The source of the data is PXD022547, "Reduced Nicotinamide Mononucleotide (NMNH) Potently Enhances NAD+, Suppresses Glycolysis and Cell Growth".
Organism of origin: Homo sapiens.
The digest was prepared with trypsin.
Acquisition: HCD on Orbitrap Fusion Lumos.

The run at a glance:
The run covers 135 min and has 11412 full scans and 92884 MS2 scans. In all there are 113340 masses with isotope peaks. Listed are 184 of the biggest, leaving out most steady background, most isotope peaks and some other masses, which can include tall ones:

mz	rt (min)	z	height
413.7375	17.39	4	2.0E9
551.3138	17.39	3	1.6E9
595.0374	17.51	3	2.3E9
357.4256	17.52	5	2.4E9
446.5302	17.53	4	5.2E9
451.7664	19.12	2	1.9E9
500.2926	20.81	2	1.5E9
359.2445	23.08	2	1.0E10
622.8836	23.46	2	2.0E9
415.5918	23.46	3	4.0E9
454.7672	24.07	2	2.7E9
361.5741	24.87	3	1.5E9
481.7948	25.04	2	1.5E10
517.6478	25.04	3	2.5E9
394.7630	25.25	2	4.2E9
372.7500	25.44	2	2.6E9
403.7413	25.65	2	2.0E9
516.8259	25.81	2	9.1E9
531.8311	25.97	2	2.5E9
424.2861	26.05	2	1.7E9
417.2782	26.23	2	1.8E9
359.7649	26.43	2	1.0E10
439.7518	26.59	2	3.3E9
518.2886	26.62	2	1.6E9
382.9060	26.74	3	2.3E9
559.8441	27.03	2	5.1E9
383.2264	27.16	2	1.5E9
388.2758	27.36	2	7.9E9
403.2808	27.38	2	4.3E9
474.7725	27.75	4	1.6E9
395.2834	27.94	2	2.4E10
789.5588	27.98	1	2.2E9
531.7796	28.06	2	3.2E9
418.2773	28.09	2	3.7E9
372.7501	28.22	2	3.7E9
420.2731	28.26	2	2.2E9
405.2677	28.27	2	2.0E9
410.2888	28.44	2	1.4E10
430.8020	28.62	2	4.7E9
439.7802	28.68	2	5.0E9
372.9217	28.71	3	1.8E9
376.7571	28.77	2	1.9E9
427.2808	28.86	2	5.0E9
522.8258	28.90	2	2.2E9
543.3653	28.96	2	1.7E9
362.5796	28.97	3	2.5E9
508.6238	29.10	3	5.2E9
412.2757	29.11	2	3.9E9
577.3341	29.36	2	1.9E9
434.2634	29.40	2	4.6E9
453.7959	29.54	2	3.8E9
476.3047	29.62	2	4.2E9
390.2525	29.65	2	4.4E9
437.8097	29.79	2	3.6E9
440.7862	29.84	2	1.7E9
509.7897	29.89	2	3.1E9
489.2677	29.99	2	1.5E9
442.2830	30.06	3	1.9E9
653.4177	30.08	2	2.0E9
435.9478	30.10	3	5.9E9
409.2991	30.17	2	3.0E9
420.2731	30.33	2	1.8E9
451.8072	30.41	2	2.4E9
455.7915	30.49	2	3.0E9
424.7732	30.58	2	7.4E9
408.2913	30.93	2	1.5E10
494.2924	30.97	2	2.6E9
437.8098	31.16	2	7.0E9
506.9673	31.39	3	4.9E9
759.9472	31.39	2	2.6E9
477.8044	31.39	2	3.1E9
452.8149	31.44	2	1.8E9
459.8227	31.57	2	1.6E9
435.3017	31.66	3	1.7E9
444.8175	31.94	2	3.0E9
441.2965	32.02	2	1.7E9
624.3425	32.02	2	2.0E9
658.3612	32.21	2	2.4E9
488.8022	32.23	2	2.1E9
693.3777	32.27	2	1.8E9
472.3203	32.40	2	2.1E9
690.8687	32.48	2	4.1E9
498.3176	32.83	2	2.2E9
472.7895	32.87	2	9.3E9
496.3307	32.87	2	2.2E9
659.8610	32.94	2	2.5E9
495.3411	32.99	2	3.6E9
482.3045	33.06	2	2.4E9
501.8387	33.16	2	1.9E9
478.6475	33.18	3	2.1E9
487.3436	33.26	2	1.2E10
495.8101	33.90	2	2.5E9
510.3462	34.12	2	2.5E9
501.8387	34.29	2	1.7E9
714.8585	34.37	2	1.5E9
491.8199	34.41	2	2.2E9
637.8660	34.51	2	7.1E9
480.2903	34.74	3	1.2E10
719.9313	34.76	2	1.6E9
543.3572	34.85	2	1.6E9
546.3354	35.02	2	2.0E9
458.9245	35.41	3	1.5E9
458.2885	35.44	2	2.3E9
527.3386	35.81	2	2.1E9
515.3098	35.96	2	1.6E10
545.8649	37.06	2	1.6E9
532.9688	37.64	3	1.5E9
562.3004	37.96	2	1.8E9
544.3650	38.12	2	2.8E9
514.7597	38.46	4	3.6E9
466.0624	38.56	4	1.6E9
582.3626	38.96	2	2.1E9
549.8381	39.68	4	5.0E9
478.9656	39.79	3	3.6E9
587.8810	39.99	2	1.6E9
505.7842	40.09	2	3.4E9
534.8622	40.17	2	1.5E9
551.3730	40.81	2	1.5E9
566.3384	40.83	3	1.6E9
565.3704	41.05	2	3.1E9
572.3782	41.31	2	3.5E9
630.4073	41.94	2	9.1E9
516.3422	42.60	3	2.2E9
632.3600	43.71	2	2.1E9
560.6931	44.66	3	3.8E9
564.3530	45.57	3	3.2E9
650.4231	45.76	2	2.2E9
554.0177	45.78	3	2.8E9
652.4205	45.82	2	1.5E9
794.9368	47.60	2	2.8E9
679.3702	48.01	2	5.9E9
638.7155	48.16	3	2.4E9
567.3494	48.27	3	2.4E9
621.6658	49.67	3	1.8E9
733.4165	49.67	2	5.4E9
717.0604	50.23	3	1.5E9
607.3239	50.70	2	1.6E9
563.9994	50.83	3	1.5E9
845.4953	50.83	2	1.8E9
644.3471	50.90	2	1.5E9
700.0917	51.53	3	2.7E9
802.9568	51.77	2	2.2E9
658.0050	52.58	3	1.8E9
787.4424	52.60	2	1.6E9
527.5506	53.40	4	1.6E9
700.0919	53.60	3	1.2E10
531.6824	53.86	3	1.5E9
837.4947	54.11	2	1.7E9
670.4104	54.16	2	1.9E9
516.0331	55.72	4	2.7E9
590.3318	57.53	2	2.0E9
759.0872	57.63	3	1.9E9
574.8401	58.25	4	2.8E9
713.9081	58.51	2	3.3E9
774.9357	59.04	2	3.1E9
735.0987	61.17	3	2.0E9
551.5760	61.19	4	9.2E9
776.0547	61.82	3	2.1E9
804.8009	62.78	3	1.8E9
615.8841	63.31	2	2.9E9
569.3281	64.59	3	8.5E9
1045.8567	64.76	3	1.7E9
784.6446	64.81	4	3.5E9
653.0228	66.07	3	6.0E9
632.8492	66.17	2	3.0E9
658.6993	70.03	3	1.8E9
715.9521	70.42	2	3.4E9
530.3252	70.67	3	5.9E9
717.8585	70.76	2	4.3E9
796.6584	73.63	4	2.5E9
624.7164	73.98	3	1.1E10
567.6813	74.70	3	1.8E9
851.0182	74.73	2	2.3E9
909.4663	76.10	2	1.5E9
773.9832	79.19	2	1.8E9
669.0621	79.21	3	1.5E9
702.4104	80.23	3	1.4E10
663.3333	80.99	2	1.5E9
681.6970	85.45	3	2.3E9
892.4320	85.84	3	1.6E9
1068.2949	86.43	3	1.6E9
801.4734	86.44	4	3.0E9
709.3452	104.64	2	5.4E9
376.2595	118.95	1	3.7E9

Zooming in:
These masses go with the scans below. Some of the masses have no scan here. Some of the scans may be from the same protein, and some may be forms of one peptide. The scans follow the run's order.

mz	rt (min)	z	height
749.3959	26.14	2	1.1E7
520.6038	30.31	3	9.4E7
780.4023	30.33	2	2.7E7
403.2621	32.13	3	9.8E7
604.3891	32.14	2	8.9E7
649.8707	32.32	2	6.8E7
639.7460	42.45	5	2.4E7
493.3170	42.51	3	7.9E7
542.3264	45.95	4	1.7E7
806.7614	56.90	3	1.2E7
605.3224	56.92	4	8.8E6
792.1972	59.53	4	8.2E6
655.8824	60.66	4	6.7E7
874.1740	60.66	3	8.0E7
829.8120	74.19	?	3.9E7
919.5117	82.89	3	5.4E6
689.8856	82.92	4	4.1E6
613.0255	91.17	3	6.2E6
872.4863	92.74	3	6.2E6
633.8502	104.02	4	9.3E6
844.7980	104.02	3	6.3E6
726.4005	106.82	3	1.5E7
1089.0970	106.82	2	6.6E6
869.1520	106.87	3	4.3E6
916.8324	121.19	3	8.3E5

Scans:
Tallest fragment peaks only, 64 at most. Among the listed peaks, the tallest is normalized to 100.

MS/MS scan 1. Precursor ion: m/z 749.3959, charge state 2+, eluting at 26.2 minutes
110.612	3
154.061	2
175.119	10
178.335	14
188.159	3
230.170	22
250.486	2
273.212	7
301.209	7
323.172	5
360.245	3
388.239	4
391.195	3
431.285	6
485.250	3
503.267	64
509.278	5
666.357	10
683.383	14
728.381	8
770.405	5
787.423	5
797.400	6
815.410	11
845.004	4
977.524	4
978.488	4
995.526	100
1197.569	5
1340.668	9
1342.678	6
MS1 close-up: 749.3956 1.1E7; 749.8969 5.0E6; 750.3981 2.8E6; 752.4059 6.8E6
Best hit: [TMT6plex]-ASDPQSPPQVSR
Estimated confidence: 0.99
Other contenders: n/a
Protein: Serine/threonine-protein kinase TAO1 (TAOK1, Q7L7X3)
Peaks accounted for: y1 (175.119) | intact tag (230.170) | a1 (273.212) | b1 (301.209) | internal-PPQ (323.172) | a2 (360.245) | b2 (388.239) | b3 (503.267) | y6-NH3 (666.357) | y6 (683.383) | b5 (728.381) | b6-H2O (797.400) | b6 (815.410) | y9-H2O (977.524) | y9 (995.526)

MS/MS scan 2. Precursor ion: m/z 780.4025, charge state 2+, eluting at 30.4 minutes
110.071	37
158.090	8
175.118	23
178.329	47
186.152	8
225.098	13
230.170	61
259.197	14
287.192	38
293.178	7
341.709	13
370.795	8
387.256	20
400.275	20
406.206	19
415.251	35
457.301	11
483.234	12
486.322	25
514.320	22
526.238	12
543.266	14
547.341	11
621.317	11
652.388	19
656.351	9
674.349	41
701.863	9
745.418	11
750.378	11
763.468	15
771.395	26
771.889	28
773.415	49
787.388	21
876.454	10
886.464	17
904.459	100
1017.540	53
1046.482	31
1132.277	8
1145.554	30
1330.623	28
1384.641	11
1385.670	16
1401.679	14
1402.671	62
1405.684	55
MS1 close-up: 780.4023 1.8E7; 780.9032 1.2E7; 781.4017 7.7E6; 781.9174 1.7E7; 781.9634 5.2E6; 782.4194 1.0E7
Best hit: [TMT6plex]-GQVC[Carbamidomethyl]VMIHSGSR
Estimated confidence: 0.99
Other contenders: n/a
Protein: RNA-splicing ligase RtcB homolog (RTCB, Q9Y3I0)
Peaks accounted for: H immonium (110.071) | y1-NH3 (158.090) | y1 (175.118) | internal-HS (225.098) | intact tag (230.170) | a1 (259.197) | b1 (287.192) | a2 (387.256) | y4 (406.206) | b2 (415.251) | a3 (486.322) | b3 (514.320) | y5-NH3 (526.238) | y5 (543.266) | b9++ (621.317) | y6 (656.351) | b4 (674.349) | a5 (745.418) | precursor-H2O++ (771.395) | precursor-NH3++ (771.889) | b5 (773.415) | y7 (787.388) | y8 (886.464) | b6 (904.459) | b7 (1017.540) | y9 (1046.482) | y10 (1145.554) | b11 (1385.670)

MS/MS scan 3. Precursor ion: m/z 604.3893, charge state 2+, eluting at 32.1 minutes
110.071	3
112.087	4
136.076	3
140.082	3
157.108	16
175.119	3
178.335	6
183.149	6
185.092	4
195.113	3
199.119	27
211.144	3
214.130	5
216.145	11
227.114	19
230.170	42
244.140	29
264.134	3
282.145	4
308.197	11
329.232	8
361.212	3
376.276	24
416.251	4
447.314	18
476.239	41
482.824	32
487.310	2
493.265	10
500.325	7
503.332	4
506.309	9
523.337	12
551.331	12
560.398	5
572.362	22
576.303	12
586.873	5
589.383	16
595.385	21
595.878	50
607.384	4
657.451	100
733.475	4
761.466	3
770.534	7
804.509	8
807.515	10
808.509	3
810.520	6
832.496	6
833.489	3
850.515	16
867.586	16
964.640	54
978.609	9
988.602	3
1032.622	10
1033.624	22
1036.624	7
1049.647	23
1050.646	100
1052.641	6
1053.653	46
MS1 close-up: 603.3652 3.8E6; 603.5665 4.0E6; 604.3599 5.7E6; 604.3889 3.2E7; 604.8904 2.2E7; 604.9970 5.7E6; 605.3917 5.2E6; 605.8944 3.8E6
Best hit: RSPPIPLAK[TMT6plex]
Estimated confidence: 0.99
Other contenders: n/a
Protein: Protein disulfide-isomerase A4 (PDIA4, P13667)
Peaks accounted for: R-NH3 immonium (112.087) | internal-PI-CO (183.149) | internal-SP (185.092) | internal-PP (195.113) | internal-PI (211.144) | a2 (216.145) | b2-NH3 (227.114) | intact tag (230.170) | b2 (244.140) | internal-SPP-H2O (264.134) | internal-SPP (282.145) | internal-PPI (308.197) | y4++ (329.232) | y1 (376.276) | y2 (447.314) | y7++ (482.824) | a5 (523.337) | b5 (551.331) | y3 (560.398) | precursor-H2O++ (595.385) | precursor-NH3++ (595.878) | y4 (657.451) | a7 (733.475) | b7 (761.466) | y5 (770.534) | y6 (867.586) | y7 (964.640)

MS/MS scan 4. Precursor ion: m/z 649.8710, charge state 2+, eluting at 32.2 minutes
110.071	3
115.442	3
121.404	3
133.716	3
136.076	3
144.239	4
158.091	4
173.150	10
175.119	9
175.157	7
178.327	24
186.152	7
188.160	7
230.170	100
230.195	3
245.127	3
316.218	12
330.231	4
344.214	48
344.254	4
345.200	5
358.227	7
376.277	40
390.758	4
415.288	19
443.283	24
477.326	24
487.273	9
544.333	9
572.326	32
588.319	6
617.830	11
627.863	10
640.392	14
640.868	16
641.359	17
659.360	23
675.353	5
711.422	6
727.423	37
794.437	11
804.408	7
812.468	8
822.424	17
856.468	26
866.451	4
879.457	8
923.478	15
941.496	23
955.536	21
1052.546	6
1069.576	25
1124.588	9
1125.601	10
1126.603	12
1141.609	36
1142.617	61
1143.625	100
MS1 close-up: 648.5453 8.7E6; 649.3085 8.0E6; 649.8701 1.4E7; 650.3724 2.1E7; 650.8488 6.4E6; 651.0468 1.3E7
Best hit: [TMT6plex]-NVESYTK[TMT6plex]
Estimated confidence: 0.99
Other contenders: n/a
Protein: Dolichyl-diphosphooligosaccharide--protein glycosyltransferase subunit 1 (RPN1, P04843)
Peaks accounted for: Y immonium (136.076) | intact tag (230.170) | a1 (316.218) | b1 (344.214) | y1 (376.277) | a2 (415.288) | b2 (443.283) | y2 (477.326) | a3 (544.333) | b3 (572.326) | y3 (640.392) | precursor-H2O++ (640.868) | precursor-NH3++ (641.359) | b4 (659.360) | y4 (727.423) | b5-H2O (804.408) | b5 (822.424) | y5 (856.468) | b6 (923.478) | y6 (955.536)

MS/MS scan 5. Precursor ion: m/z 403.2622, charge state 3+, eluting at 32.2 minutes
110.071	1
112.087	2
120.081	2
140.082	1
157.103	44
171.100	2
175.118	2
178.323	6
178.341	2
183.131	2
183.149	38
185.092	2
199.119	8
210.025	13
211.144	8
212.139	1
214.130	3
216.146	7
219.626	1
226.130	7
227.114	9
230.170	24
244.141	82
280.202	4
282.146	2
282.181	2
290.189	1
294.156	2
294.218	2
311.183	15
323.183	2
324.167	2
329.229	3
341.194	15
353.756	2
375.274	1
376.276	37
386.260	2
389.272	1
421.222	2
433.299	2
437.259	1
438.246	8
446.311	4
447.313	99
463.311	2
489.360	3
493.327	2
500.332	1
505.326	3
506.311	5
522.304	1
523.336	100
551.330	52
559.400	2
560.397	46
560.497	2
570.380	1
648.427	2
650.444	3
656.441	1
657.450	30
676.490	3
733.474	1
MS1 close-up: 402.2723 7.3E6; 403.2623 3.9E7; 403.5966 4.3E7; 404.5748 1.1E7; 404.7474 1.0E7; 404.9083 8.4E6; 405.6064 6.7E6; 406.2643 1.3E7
The same neutral mass as scan 3, at another charge and at about the same time. The peaks in common include scan 3's b2, b5, y1, y2, y3, y4 and y4++.
Best hit: RSPPIPLAK[TMT6plex]
Estimated confidence: 0.99
Other contenders: n/a
Protein: Protein disulfide-isomerase A4 (PDIA4, P13667)
Peaks accounted for: R-NH3 immonium (112.087) | b3++ (171.100) | internal-PI-CO (183.149) | internal-SP (185.092) | internal-PI (211.144) | a2 (216.146) | b4++ (219.626) | b2-H2O (226.130) | b2-NH3 (227.114) | intact tag (230.170) | b2 (244.141) | internal-SPP (282.146) | internal-PLA (282.181) | b3-H2O (323.183) | b3-NH3 (324.167) | y4++ (329.229) | b3 (341.194) | y1 (376.276) | b4-NH3 (421.222) | b4 (438.246) | y2 (447.313) | a5 (523.336) | b5 (551.330) | y3 (560.397) | y4 (657.450)

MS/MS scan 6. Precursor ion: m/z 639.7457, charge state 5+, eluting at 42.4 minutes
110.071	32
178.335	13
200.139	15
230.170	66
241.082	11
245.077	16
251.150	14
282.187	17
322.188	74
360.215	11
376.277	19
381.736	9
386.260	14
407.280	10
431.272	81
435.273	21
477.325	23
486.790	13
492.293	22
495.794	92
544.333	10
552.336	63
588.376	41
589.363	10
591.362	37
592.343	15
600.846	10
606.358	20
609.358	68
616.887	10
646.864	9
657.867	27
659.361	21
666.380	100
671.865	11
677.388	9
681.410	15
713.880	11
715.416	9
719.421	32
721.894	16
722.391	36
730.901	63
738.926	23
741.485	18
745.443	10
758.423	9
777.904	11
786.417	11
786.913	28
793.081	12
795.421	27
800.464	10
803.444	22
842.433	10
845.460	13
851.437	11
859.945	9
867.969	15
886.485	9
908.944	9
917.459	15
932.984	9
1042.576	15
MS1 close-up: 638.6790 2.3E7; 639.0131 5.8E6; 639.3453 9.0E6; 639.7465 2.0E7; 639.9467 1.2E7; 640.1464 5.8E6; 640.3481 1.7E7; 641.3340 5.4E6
Best hit: LAHLGVQVK[TMT6plex]GEDEEENNLEVRETK[TMT6plex]
Estimated confidence: 0.99
Other contenders: n/a
Protein: Dolichyl-diphosphooligosaccharide--protein glycosyltransferase subunit 1 (RPN1, P04843)
Peaks accounted for: H immonium (110.071) | intact tag (230.170) | internal-ED (245.077) | internal-HL (251.150) | b3 (322.188) | b7++ (360.215) | y1 (376.277) | y4++ (381.736) | a4 (407.280) | y5++ (431.272) | b4 (435.273) | y2 (477.325) | y6-H2O++ (486.790) | b5 (492.293) | y6++ (495.794) | internal-K[TMT6plex]GE (544.333) | y7++ (552.336) | b9++ (588.376) | b6 (591.362) | y8-NH3++ (600.846) | y8++ (609.358) | b10++ (616.887) | y9-NH3++ (657.867) | internal-K[TMT6plex]GED (659.361) | y9++ (666.380) | b11++ (681.410) | b7 (719.421) | y10-H2O++ (721.894) | y10-NH3++ (722.391) | y10++ (730.901) | b12++ (738.926) | y4-NH3 (745.443) | y11-H2O++ (786.417) | y11-NH3++ (786.913) | y16+++ (793.081) | y11++ (795.421) | b13++ (803.444) | y12-NH3++ (851.437) | y12++ (859.945) | b14++ (867.969) | y13-NH3++ (908.944) | y13++ (917.459)

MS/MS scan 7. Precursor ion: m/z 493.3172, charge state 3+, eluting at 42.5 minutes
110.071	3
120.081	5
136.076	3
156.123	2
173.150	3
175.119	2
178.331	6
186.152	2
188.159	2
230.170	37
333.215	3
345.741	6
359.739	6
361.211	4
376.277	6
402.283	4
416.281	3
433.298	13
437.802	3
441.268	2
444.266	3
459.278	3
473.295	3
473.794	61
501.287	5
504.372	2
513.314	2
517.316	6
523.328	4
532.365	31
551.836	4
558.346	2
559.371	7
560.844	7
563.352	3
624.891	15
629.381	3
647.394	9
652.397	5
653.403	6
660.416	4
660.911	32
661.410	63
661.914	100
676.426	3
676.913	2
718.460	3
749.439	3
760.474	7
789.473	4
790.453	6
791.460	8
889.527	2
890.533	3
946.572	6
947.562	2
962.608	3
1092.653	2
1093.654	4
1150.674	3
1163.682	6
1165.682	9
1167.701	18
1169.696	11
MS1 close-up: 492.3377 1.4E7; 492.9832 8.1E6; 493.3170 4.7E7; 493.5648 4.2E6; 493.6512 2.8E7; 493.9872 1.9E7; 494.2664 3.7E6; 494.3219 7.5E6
Best hit: [TMT6plex]-MK[TMT6plex]LDVGK[TMT6plex]
Estimated confidence: 0.99
Other contenders: n/a
Protein: Extended synaptotagmin-1 (ESYT1, Q9BSJ8)
Peaks accounted for: intact tag (230.170) | a1 (333.215) | b2++ (359.739) | b1 (361.211) | y1 (376.277) | b3++ (416.281) | y2 (433.298) | b4++ (473.794) | b5++ (523.328) | y3 (532.365) | b6++ (551.836) | y6++ (559.371) | y4-H2O (629.381) | y4 (647.394) | y5 (760.474) | b4 (946.572)

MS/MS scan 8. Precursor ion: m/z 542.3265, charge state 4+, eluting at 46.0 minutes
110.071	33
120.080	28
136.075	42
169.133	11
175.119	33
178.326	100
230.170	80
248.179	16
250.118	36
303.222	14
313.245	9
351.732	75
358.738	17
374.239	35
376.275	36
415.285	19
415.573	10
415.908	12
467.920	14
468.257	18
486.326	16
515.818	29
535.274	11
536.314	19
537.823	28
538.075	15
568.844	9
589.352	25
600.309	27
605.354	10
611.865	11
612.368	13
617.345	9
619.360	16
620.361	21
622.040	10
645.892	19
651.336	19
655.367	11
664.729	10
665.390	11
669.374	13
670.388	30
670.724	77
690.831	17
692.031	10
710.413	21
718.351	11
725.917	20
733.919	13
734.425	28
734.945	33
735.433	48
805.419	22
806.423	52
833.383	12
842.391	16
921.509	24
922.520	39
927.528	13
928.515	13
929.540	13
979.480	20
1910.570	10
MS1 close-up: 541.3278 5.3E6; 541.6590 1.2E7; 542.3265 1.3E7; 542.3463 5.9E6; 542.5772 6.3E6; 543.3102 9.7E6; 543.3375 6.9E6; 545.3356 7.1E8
Best hit: [TMT6plex]-K[TMT6plex]ELNSFLESQK[TMT6plex]R
Estimated confidence: 0.99
Other contenders: n/a
Protein: Serine/threonine-protein kinase TAO1 (TAOK1, Q7L7X3)
Peaks accounted for: F immonium (120.080) | y1 (175.119) | intact tag (230.170) | b2++ (358.738) | y4++ (374.239) | b3++ (415.285) | b5++ (515.818) | precursor-H2O++++ (537.823) | precursor-NH3++++ (538.075) | y7++ (568.844) | b6++ (589.352) | b7++ (645.892) | b11+++ (664.729) | y9++ (669.374) | b8++ (710.413) | y10++ (725.917)

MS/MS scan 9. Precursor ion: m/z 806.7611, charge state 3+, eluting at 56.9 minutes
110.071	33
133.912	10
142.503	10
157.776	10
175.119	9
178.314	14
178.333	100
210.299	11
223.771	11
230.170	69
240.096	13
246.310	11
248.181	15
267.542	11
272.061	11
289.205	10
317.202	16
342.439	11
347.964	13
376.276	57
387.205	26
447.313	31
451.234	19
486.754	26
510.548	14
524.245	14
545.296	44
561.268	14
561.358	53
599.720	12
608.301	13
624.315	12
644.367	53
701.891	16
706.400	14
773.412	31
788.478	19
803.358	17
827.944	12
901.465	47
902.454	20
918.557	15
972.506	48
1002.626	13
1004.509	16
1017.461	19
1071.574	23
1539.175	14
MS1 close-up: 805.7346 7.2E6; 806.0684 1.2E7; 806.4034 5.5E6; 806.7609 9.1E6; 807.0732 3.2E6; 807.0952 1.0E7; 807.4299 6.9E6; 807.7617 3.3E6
Best hit: [TMT6plex]-SPMVEQAVQTGSADNLNAK[TMT6plex]
Estimated confidence: 0.99
Other contenders: n/a
Protein: Protein LSM14 homolog B (LSM14B, Q9BX40)
Peaks accounted for: intact tag (230.170) | a1 (289.205) | b1 (317.202) | y1 (376.276) | y2 (447.313) | b3 (545.296) | y3 (561.358) | b4 (644.367) | b5 (773.412) | y5 (788.478) | b6 (901.465) | b7 (972.506) | b8 (1071.574)

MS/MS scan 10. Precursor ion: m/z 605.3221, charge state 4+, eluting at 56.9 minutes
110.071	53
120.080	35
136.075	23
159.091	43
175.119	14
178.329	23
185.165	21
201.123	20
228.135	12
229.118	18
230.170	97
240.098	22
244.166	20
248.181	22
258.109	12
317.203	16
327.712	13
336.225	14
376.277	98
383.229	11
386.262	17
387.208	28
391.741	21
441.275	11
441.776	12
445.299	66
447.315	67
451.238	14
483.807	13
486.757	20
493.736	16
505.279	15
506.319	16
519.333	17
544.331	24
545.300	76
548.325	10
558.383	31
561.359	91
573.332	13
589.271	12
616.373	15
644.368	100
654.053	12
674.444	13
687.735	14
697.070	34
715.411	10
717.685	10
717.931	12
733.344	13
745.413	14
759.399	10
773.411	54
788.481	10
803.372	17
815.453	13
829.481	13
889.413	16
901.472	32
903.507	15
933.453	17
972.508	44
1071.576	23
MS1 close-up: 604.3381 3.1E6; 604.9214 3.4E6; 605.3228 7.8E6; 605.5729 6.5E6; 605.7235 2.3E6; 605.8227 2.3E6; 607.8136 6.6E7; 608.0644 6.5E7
Same neutral mass as scan 9, in a different charge state and at about the same time. Shared peaks include scan 9's b5, b6, b7, b8, y1, y2, y3 and y5.
Best hit: [TMT6plex]-SPMVEQAVQTGSADNLNAK[TMT6plex]
Estimated confidence: 0.99
Other contenders: n/a
Protein: Protein LSM14 homolog B (LSM14B, Q9BX40)
Peaks accounted for: internal-VE-CO (201.123) | internal-VQ (228.135) | internal-VE (229.118) | intact tag (230.170) | internal-EQ-H2O (240.098) | internal-EQ (258.109) | b1 (317.203) | y1 (376.277) | a2 (386.262) | y2 (447.315) | y3-NH3 (544.331) | b3 (545.300) | y3 (561.359) | a4 (616.373) | b4 (644.368) | y4 (674.444) | a5 (745.413) | b5 (773.411) | y5 (788.481) | b6 (901.472) | y6 (903.507) | b7 (972.508) | b8 (1071.576)

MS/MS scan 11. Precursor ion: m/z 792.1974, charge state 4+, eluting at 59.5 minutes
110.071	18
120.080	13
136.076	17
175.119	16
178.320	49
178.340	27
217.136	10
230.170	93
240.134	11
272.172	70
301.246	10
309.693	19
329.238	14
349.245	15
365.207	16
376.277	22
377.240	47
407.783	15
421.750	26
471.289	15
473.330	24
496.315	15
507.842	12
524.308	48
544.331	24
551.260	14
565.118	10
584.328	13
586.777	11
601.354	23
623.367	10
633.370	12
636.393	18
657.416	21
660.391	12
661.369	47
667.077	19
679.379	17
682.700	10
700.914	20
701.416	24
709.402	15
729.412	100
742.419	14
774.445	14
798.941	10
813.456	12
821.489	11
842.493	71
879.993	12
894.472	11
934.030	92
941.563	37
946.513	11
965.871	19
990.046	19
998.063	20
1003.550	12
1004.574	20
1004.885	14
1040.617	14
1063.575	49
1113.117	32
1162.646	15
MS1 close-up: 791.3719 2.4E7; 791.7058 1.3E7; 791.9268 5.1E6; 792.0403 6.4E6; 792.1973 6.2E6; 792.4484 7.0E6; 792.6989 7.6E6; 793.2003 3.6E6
Best hit: [TMT6plex]-VSQGQLVVMQPEK[TMT6plex]FQSK[TMT6plex]YEPR
Estimated confidence: 0.99
Other contenders: n/a
Protein: Protein disulfide-isomerase A4 (PDIA4, P13667)
Peaks accounted for: F immonium (120.080) | Y immonium (136.076) | y1 (175.119) | intact tag (230.170) | y2 (272.172) | a1 (301.246) | b1 (329.238) | b3 (544.331) | b4-NH3 (584.328) | b4 (601.354) | a5 (701.416) | b5 (729.412) | y14+++ (742.419) | b6 (842.493) | y11++ (934.030) | b7 (941.563) | y20+++ (946.513) | y12++ (998.063) | b8 (1040.617) | y13++ (1063.575) | y14++ (1113.117) | y15++ (1162.646)

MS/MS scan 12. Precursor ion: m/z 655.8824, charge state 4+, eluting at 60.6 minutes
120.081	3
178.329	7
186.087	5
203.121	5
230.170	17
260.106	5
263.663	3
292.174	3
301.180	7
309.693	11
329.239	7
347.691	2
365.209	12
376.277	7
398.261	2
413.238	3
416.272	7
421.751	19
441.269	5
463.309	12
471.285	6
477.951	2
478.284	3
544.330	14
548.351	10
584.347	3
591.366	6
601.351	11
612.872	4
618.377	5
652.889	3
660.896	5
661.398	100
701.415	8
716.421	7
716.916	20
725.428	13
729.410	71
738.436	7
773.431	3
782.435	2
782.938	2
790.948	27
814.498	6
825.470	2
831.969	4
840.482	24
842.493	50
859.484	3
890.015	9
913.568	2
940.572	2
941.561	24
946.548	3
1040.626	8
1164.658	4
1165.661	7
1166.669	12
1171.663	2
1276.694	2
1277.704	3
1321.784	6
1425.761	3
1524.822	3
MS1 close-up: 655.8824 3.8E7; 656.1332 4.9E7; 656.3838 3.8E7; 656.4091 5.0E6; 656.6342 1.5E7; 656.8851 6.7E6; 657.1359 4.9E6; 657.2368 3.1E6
Relative to scan 11, the neutral mass is about 545.26 Da lighter. Shared peaks include that scan's b1, b3, b4, b5, b6, b7 and b8. Shifted by that mass, divided by the ion's charge: that scan's y11++ to 661.398 (y7++ here), y12++ to 725.428 (y8++ here), y13++ to 790.948 (y9++ here), y14++ to 840.482 (y10++ here), y15++ to 890.015 (y11++ here).
Best hit: [TMT6plex]-VSQGQLVVMQPEK[TMT6plex]FQSK[TMT6plex]
Estimated confidence: 0.99
Other contenders: n/a
Protein: Protein disulfide-isomerase A4 (PDIA4, P13667)
Peaks accounted for: F immonium (120.081) | internal-QG (186.087) | intact tag (230.170) | internal-MQ (260.106) | b1 (329.239) | y1 (376.277) | b2-H2O (398.261) | b2 (416.272) | y7+++ (441.269) | y2 (463.309) | b3 (544.330) | y5++ (548.351) | y3 (591.366) | b4 (601.351) | y6++ (612.872) | y7-NH3++ (652.889) | y7++ (661.398) | a5 (701.415) | y8-H2O++ (716.421) | y8-NH3++ (716.916) | y8++ (725.428) | b5 (729.410) | y4 (738.436) | y9-NH3++ (782.435) | y9-NH3++ isotope (782.938) | y9++ (790.948) | a6 (814.498) | b6-NH3 (825.470) | y10-NH3++ (831.969) | y10++ (840.482) | b6 (842.493) | internal-PEK[TMT6plex]FQ (859.484) | y11++ (890.015) | a7 (913.568) | b7 (941.561) | b8 (1040.626) | b9 (1171.663) | y7 (1321.784)

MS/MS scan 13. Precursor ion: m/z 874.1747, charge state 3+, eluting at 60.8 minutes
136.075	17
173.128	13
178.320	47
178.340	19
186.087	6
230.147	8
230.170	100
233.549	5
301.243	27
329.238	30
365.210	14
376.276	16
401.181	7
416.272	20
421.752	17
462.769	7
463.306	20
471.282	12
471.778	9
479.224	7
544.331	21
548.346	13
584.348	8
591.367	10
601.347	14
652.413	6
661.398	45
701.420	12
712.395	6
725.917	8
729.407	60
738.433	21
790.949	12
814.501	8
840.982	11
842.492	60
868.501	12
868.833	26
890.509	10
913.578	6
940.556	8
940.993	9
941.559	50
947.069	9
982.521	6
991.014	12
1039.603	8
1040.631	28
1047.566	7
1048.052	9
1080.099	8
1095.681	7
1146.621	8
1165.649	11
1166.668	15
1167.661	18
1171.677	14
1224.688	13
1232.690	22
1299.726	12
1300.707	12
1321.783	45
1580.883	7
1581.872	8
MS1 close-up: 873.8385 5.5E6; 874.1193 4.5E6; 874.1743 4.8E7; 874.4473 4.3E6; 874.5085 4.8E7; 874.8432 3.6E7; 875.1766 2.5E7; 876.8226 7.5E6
Same neutral mass as scan 12, in a different charge state and at about the same time. Shared peaks include scan 12's y1, y2, y3, y4, y5++, y7, y7++ and y9++.
Best hit: [TMT6plex]-VSQGQLVVMQPEK[TMT6plex]FQSK[TMT6plex]
Estimated confidence: 0.99
Other contenders: n/a
Protein: Protein disulfide-isomerase A4 (PDIA4, P13667)
Peaks accounted for: internal-QG (186.087) | intact tag (230.170) | a1 (301.243) | b1 (329.238) | y1 (376.276) | b2 (416.272) | y2 (463.306) | b3 (544.331) | y5++ (548.346) | y3 (591.367) | b4 (601.347) | y7++ (661.398) | b5 (729.407) | y4 (738.433) | y9++ (790.949) | a6 (814.501) | b6 (842.492) | precursor-NH3+++ (868.501) | precursor-NH3+++ isotope (868.833) | b7 (941.559) | b8 (1040.631) | y5 (1095.681) | b9 (1171.677) | b10 (1299.726) | y7 (1321.783) | y9 (1580.883)

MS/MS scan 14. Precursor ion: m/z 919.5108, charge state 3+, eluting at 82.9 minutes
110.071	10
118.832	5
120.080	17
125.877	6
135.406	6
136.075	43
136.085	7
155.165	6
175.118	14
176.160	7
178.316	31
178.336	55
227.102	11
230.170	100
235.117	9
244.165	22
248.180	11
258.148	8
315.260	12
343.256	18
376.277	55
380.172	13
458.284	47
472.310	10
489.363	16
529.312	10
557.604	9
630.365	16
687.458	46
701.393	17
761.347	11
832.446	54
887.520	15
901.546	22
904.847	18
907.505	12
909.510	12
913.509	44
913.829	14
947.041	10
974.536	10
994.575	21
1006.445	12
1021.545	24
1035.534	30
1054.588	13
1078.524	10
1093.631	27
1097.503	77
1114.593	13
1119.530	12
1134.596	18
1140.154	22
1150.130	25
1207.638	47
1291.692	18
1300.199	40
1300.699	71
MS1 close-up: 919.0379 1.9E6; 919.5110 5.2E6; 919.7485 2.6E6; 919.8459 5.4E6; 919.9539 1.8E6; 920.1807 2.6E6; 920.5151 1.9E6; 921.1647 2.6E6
Best hit: [TMT6plex]-IDATSASVLASRFDVSGYPTIK[TMT6plex]
Estimated confidence: 0.99
Other contenders: n/a
Protein: Protein disulfide-isomerase A4 (PDIA4, P13667)
Peaks accounted for: F immonium (120.080) | Y immonium (136.075) | intact tag (230.170) | a1 (315.260) | b1 (343.256) | y1 (376.277) | b2 (458.284) | y2 (489.363) | b3 (529.312) | b4 (630.365) | y4 (687.458) | b12++ (701.393) | b14++ (832.446) | precursor-H2O+++ (913.509) | precursor-NH3+++ (913.829) | b8 (974.536) | y7 (994.575) | b18++ (1035.534) | y8 (1093.631) | y19++ (1114.593) | b20++ (1134.596) | y20++ (1150.130) | y21++ (1207.638)

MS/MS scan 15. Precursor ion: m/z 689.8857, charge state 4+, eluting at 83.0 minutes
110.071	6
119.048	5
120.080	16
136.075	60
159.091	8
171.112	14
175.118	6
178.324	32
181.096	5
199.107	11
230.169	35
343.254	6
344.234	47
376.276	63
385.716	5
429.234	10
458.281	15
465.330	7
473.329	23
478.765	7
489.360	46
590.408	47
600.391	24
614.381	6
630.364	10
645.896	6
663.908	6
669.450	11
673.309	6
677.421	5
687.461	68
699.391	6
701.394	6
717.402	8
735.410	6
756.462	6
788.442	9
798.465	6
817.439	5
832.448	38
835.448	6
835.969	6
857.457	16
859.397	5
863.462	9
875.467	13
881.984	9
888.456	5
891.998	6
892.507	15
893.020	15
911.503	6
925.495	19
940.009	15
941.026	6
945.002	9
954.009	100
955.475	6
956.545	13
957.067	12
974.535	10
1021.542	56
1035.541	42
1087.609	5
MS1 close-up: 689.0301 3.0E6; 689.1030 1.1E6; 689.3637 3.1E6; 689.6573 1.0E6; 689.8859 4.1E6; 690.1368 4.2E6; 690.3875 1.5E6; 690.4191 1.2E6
Same neutral mass as scan 14, at another charge and at about the same time. The peaks in common include scan 14's b4, b8, b12++, b14++, b18++, y1, y2 and y4.
Best hit: [TMT6plex]-IDATSASVLASRFDVSGYPTIK[TMT6plex]
Estimated confidence: 0.99
Other contenders: n/a
Protein: Protein disulfide-isomerase A4 (PDIA4, P13667)
Peaks accounted for: F immonium (120.080) | Y immonium (136.075) | internal-PT-CO (171.112) | internal-PT-H2O (181.096) | internal-PT (199.107) | intact tag (230.169) | b1 (343.254) | y4++ (344.234) | y1 (376.276) | b2 (458.281) | y2 (489.360) | y3 (590.408) | b4 (630.364) | y4-H2O (669.450) | y4 (687.461) | b5-H2O (699.391) | b12++ (701.394) | b5 (717.402) | b6 (788.442) | b14++ (832.448) | b7-H2O (857.457) | b7 (875.467) | b15++ (881.984) | y14++ (891.998) | b16++ (925.495) | b17-H2O++ (945.002) | b17++ (954.009) | b8 (974.535) | b18++ (1035.541) | b9 (1087.609)

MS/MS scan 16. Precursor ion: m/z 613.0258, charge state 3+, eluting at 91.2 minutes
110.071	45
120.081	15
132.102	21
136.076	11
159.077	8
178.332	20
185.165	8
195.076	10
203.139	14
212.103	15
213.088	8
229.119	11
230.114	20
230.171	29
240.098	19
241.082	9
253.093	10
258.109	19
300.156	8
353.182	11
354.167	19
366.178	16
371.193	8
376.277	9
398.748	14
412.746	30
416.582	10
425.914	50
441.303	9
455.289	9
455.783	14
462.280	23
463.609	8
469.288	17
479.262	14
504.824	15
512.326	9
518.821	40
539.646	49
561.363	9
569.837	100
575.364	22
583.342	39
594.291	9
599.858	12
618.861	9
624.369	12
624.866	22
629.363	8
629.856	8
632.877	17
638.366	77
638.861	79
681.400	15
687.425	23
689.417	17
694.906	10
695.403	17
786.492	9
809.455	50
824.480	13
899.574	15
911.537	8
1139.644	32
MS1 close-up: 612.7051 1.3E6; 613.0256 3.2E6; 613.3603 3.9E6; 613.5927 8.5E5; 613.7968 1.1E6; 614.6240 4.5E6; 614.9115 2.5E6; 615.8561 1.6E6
Best hit: QELVTK[TMT6plex]IDHILDAL
Estimated confidence: 0.70
Other contenders: n/a
Protein: Dolichyl-diphosphooligosaccharide--protein glycosyltransferase subunit 1 (RPN1, P04843), if the peptide is right
Peaks accounted for: H immonium (110.071) | y1 (132.102) | y2 (203.139) | internal-ID (229.119) | a2 (230.114) | intact tag (230.171) | b2-H2O (240.098) | b2-NH3 (241.082) | internal-DH (253.093) | b2 (258.109) | y3-H2O (300.156) | b3-H2O (353.182) | b3-NH3 (354.167) | internal-IDH (366.178) | b3 (371.193) | b6-H2O++ (455.783) | internal-IDHI (479.262) | b7-H2O++ (512.326) | b8-H2O++ (569.837) | b9-H2O++ (638.366) | b9-NH3++ (638.861) | y6 (681.400) | internal-TK[TMT6plex]ID (687.425) | b10-H2O++ (694.906) | b10-NH3++ (695.403) | b12-NH3++ (809.455) | b6-NH3 (911.537) | b8-NH3 (1139.644)

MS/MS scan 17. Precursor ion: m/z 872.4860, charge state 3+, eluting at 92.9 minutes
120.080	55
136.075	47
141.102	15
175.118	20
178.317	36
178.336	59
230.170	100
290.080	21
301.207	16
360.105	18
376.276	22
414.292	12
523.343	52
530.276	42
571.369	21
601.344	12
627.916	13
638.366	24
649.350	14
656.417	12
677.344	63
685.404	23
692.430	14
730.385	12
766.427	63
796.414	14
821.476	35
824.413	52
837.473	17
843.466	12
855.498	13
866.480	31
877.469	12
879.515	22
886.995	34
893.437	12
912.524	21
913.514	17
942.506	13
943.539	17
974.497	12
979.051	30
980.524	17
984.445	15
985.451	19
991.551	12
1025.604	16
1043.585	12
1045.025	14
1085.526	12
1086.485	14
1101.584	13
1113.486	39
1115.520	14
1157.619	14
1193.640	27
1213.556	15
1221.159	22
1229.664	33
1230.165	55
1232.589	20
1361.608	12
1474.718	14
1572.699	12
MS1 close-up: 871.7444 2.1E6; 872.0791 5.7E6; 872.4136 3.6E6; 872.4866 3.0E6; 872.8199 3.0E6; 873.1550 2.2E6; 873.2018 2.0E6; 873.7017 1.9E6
Best hit: [TMT6plex]-ALLEQK[TMT6plex]IEEEMLALQNER
Estimated confidence: 0.99
Other contenders: n/a
Protein: Serine/threonine-protein kinase TAO1 (TAOK1, Q7L7X3)
Peaks accounted for: y1 (175.118) | intact tag (230.170) | b1 (301.207) | b2 (414.292) | b6++ (571.369) | b7++ (627.916) | b4 (656.417) | b8++ (692.430) | y6 (730.385) | b10++ (821.476) | y7 (843.466) | precursor-H2O+++ (866.480) | b11++ (886.995) | b12++ (943.539) | y8 (974.497) | b13++ (979.051) | y14++ (980.524) | y9-H2O (1085.526) | y16++ (1101.584) | b17++ (1221.159) | y10 (1232.589) | y12 (1474.718)

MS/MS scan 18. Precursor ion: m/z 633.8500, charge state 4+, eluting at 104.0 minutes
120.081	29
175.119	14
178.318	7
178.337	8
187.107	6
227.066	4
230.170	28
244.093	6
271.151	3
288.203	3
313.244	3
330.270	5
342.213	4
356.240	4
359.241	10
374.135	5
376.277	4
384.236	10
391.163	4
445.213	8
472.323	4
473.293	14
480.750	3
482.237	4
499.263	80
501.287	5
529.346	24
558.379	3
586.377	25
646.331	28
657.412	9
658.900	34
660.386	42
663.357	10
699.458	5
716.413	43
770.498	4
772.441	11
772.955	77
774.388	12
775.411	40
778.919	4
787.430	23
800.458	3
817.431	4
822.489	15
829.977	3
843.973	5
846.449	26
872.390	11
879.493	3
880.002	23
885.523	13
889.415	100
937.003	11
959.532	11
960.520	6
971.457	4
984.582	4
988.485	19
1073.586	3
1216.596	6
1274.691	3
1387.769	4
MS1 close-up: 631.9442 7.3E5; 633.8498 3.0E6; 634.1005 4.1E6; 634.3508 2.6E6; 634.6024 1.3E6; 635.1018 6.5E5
Best hit: RNLDFQDVLDK[TMT6plex]LADMGIAIR
Estimated confidence: 0.99
Other contenders: n/a
Protein: RNA-splicing ligase RtcB homolog (RTCB, Q9Y3I0)
Peaks accounted for: F immonium (120.081) | y1 (175.119) | intact tag (230.170) | internal-QD (244.093) | b2 (271.151) | y2 (288.203) | y3-NH3 (342.213) | a3 (356.240) | y3 (359.241) | b3 (384.236) | internal-DFQ (391.163) | b7++ (445.213) | y4 (472.323) | internal-DK[TMT6plex] (473.293) | b4-NH3 (482.237) | b4 (499.263) | y5 (529.346) | internal-LDK[TMT6plex] (586.377) | b5 (646.331) | internal-DK[TMT6plex]LA (657.412) | y10++ (658.900) | y6 (660.386) | internal-LDK[TMT6plex]L (699.458) | y11++ (716.413) | y12++ (772.955) | b6 (774.388) | y7 (775.411) | b11-NH3++ (778.919) | b11++ (787.430) | y13++ (822.489) | b12++ (843.973) | y8 (846.449) | b7-NH3 (872.390) | b13++ (879.493) | y14++ (880.002) | b7 (889.415) | b14++ (937.003) | y9 (959.532) | b8-NH3 (971.457) | b8 (988.485) | b10 (1216.596)

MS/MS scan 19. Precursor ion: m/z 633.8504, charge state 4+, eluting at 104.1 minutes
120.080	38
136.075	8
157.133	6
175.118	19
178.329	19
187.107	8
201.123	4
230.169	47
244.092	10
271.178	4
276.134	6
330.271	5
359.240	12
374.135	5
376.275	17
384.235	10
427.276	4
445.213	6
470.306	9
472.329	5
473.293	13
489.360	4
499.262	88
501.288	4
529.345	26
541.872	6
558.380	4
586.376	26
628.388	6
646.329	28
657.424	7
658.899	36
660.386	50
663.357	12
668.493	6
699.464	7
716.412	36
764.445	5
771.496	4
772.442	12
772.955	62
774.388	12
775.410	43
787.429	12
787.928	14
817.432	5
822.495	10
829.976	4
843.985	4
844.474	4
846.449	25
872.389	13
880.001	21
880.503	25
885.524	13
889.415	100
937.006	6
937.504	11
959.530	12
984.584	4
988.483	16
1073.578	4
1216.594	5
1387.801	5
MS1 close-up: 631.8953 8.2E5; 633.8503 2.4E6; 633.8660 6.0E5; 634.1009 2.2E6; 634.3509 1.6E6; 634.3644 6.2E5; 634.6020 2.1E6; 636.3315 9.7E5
The same precursor as scan 18 and at about the same time. Recurring here: scan 18's y7, y8, y9, y10++, y11++, y12++, y13++ and y14++.
Best hit: RNLDFQDVLDK[TMT6plex]LADMGIAIR
Estimated confidence: 0.99
Other contenders: n/a
Protein: RNA-splicing ligase RtcB homolog (RTCB, Q9Y3I0)
Peaks accounted for: F immonium (120.080) | y1 (175.118) | intact tag (230.169) | internal-QD (244.092) | y2-NH3 (271.178) | internal-FQ (276.134) | y3 (359.240) | b3 (384.235) | b7++ (445.213) | y4 (472.329) | internal-DK[TMT6plex] (473.293) | b4 (499.262) | y5 (529.345) | internal-LDK[TMT6plex] (586.376) | b5 (646.329) | y10++ (658.899) | y6 (660.386) | internal-LDK[TMT6plex]L (699.464) | y11++ (716.412) | y12-NH3++ (764.445) | y12++ (772.955) | b6 (774.388) | y7 (775.410) | b11++ (787.429) | b11++ isotope (787.928) | y13++ (822.495) | y8 (846.449) | b7-NH3 (872.389) | y14++ (880.001) | y14++ isotope (880.503) | b7 (889.415) | b14++ (937.006) | b14++ isotope (937.504) | y9 (959.530) | b8 (988.483) | b10 (1216.594)

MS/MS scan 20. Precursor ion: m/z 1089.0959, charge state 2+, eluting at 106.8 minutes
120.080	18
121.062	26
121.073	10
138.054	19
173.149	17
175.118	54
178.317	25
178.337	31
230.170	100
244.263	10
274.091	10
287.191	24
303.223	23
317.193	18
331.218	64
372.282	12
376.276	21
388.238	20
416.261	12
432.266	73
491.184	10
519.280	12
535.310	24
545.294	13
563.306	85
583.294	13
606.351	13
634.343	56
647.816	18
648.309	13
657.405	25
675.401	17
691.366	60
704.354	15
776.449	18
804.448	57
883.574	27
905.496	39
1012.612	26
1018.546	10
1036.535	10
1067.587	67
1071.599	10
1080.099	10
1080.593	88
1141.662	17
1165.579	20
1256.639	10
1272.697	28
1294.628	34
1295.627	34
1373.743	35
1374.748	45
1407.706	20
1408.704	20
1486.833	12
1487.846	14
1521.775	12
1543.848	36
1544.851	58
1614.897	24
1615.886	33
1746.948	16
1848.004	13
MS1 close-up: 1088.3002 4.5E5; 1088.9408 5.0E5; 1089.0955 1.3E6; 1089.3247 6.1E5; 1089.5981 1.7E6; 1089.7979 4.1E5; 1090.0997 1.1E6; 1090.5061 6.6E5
Best hit: [TMT6plex]-TTMAGLTMEELIQLVAAR
Estimated confidence: 0.99
Other contenders: n/a
Protein: RING finger protein 214 (RNF214, Q8ND24)
Peaks accounted for: y1 (175.118) | intact tag (230.170) | a1 (303.223) | y3 (317.193) | b1 (331.218) | y4 (416.261) | b2 (432.266) | internal-TMEE (491.184) | a3 (535.310) | b3-H2O (545.294) | b3 (563.306) | a4 (606.351) | b4 (634.343) | y6 (657.405) | b5 (691.366) | a6 (776.449) | b6 (804.448) | y8 (883.574) | b7 (905.496) | y9 (1012.612) | b8 (1036.535) | precursor-H2O++ (1080.099) | precursor-NH3++ (1080.593) | y10 (1141.662) | b9 (1165.579) | y11 (1272.697) | b10 (1294.628) | b10 isotope (1295.627) | y12 (1373.743) | y12 isotope (1374.748) | b11 (1407.706) | b11 isotope (1408.704) | y13 (1486.833) | y13 isotope (1487.846) | y14 (1543.848) | y14 isotope (1544.851) | y15 (1614.897)

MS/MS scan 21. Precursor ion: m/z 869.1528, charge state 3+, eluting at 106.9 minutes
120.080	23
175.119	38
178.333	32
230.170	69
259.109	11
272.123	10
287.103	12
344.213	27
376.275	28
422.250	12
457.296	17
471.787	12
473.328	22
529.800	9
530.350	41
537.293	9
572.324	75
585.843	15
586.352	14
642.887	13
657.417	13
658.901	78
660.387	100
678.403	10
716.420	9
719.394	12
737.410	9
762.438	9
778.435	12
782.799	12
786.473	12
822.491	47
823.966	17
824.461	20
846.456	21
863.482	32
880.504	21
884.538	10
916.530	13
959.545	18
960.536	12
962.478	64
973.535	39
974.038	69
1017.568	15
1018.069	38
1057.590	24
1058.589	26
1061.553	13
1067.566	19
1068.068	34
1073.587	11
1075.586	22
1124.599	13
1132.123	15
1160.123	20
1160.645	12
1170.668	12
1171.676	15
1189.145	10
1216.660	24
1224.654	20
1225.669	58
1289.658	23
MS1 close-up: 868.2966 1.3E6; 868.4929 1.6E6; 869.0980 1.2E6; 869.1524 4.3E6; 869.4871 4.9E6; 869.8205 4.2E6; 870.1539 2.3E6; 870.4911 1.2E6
Compared with scan 19, the neutral mass is about 73.06 Da heavier. Shared peaks include that scan's y1, y6, y8, y10++, y11++ and y13++. Shifted by that mass: that scan's b3 to 457.296 (b2 here), b4 to 572.324 (b3 here), b5 to 719.394 (b4 here), b7 to 962.478 (b6 here), b8 to 1061.553 (b7 here).
Best hit: [TMT6plex]-NLDFQDVLDK[TMT6plex]LADMGIAIR
Estimated confidence: 0.99
Other contenders: n/a
Protein: RNA-splicing ligase RtcB homolog (RTCB, Q9Y3I0)
Peaks accounted for: F immonium (120.080) | y1 (175.119) | intact tag (230.170) | b1 (344.213) | b2 (457.296) | b3 (572.324) | internal-DK[TMT6plex]LA (657.417) | y10++ (658.901) | y6 (660.387) | y11++ (716.420) | b4 (719.394) | y13++ (822.491) | b10++ (823.966) | b10++ isotope (824.461) | y8 (846.456) | precursor-NH3+++ (863.482) | b11++ (880.504) | b6 (962.478) | b13++ (973.535) | b13++ isotope (974.038) | y16++ (1017.568) | b7 (1061.553) | b15++ (1067.566) | b15++ isotope (1068.068) | b9 (1289.658)

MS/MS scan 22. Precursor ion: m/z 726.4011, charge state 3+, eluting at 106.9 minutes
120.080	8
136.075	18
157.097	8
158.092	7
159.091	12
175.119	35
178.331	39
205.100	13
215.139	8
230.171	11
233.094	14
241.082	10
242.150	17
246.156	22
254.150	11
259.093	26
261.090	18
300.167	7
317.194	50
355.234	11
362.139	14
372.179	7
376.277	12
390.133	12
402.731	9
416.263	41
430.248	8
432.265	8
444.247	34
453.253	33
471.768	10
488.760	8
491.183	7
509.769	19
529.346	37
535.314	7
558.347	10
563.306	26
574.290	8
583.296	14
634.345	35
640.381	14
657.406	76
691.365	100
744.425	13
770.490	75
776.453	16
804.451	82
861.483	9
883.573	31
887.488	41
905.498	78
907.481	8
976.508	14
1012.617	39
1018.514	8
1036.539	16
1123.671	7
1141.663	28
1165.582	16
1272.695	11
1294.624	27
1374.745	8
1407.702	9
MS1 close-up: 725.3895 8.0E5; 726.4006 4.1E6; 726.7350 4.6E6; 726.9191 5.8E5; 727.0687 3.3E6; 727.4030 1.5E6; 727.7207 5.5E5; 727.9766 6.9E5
The same neutral mass as scan 20, in a different charge state and at about the same time. Recurring here: that scan's y1, y3, y4, y6, y8, y9, y10 and y11.
Best hit: [TMT6plex]-TTMAGLTMEELIQLVAAR
Estimated confidence: 0.99
Other contenders: n/a
Protein: RING finger protein 214 (RNF214, Q8ND24)
Peaks accounted for: y1-NH3 (158.092) | y1 (175.119) | internal-TM-CO (205.100) | internal-LT (215.139) | intact tag (230.171) | internal-TM (233.094) | internal-EE-H2O (241.082) | internal-IQ (242.150) | y2 (246.156) | internal-EE (259.093) | internal-ME (261.090) | y3-NH3 (300.167) | y3 (317.194) | internal-LIQ (355.234) | internal-TME (362.139) | internal-EEL (372.179) | internal-MEE (390.133) | y4 (416.263) | b2 (432.265) | internal-TMEE (491.183) | y5 (529.346) | a3 (535.314) | b3 (563.306) | b4 (634.345) | y6-NH3 (640.381) | y6 (657.406) | b5 (691.365) | y7 (770.490) | a6 (776.453) | b6 (804.451) | y8 (883.573) | b7-H2O (887.488) | b7 (905.498) | y9 (1012.617) | b8 (1036.539) | y10 (1141.663) | b9 (1165.582) | y11 (1272.695) | b10 (1294.624) | b11 (1407.702)

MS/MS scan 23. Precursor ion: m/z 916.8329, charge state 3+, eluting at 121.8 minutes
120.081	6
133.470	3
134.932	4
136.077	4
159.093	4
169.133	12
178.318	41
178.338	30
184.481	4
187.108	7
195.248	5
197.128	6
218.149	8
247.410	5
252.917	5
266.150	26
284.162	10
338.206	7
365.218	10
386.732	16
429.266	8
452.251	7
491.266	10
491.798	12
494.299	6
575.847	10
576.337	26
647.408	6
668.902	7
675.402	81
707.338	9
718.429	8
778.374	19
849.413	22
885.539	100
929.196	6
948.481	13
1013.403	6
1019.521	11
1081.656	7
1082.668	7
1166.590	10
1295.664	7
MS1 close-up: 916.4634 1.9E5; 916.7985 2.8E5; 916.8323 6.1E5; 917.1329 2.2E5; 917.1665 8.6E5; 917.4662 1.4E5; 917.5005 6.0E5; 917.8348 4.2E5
Best hit: no peptide assigned

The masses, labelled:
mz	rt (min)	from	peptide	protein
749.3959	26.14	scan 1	[TMT6plex]-ASDPQSPPQVSR	TAOK1
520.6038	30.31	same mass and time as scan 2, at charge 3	[TMT6plex]-GQVC[Carbamidomethyl]VMIHSGSR	RTCB
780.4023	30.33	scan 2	[TMT6plex]-GQVC[Carbamidomethyl]VMIHSGSR	RTCB
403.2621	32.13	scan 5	RSPPIPLAK[TMT6plex]	PDIA4
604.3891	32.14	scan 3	RSPPIPLAK[TMT6plex]	PDIA4
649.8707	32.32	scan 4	[TMT6plex]-NVESYTK[TMT6plex]	RPN1
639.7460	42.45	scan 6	LAHLGVQVK[TMT6plex]GEDEEENNLEVRETK[TMT6plex]	RPN1
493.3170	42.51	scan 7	[TMT6plex]-MK[TMT6plex]LDVGK[TMT6plex]	ESYT1
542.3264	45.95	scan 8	[TMT6plex]-K[TMT6plex]ELNSFLESQK[TMT6plex]R	TAOK1
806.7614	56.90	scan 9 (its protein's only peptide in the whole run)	[TMT6plex]-SPMVEQAVQTGSADNLNAK[TMT6plex]	LSM14B (rests on one peptide)
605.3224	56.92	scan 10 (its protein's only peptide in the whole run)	[TMT6plex]-SPMVEQAVQTGSADNLNAK[TMT6plex]	LSM14B (rests on one peptide)
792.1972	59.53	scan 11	[TMT6plex]-VSQGQLVVMQPEK[TMT6plex]FQSK[TMT6plex]YEPR	PDIA4
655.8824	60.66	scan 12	[TMT6plex]-VSQGQLVVMQPEK[TMT6plex]FQSK[TMT6plex]	PDIA4
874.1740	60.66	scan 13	[TMT6plex]-VSQGQLVVMQPEK[TMT6plex]FQSK[TMT6plex]	PDIA4
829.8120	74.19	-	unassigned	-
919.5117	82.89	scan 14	[TMT6plex]-IDATSASVLASRFDVSGYPTIK[TMT6plex]	PDIA4
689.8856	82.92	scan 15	[TMT6plex]-IDATSASVLASRFDVSGYPTIK[TMT6plex]	PDIA4
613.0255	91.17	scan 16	QELVTK[TMT6plex]IDHILDAL (uncertain)	RPN1, if the peptide is right
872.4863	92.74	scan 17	[TMT6plex]-ALLEQK[TMT6plex]IEEEMLALQNER	TAOK1
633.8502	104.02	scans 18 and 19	RNLDFQDVLDK[TMT6plex]LADMGIAIR	RTCB
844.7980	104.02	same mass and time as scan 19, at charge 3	RNLDFQDVLDK[TMT6plex]LADMGIAIR	RTCB
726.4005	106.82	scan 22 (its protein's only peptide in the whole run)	[TMT6plex]-TTMAGLTMEELIQLVAAR	RNF214 (rests on one peptide)
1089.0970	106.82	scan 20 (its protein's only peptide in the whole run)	[TMT6plex]-TTMAGLTMEELIQLVAAR	RNF214 (rests on one peptide)
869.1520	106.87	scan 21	[TMT6plex]-NLDFQDVLDK[TMT6plex]LADMGIAIR	RTCB
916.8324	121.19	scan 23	unassigned	-

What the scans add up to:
- Scans 1, 8 and 17: 3 peptides of Serine/threonine-protein kinase TAO1 (TAOK1, Q7L7X3). These scans cover residues 416-427, 546-557 and 843-860 of its 1001 residues.
- Scans 2, 18, 19 and 21: 3 peptides of RNA-splicing ligase RtcB homolog (RTCB, Q9Y3I0). These scans cover residues 252-263 and 441-460 of its 505 residues.
- Scans 3, 5, 11, 12, 13, 14 and 15: 4 peptides of Protein disulfide-isomerase A4 (PDIA4, P13667). These scans cover residues 120-141, 226-234 and 350-370 of its 645 residues.
- Scans 4 and 6: 2 peptides of Dolichyl-diphosphooligosaccharide--protein glycosyltransferase subunit 1 (RPN1, P04843). These scans cover residues 81-104 and 181-187 of its 607 residues. Scan 16 may belong here too.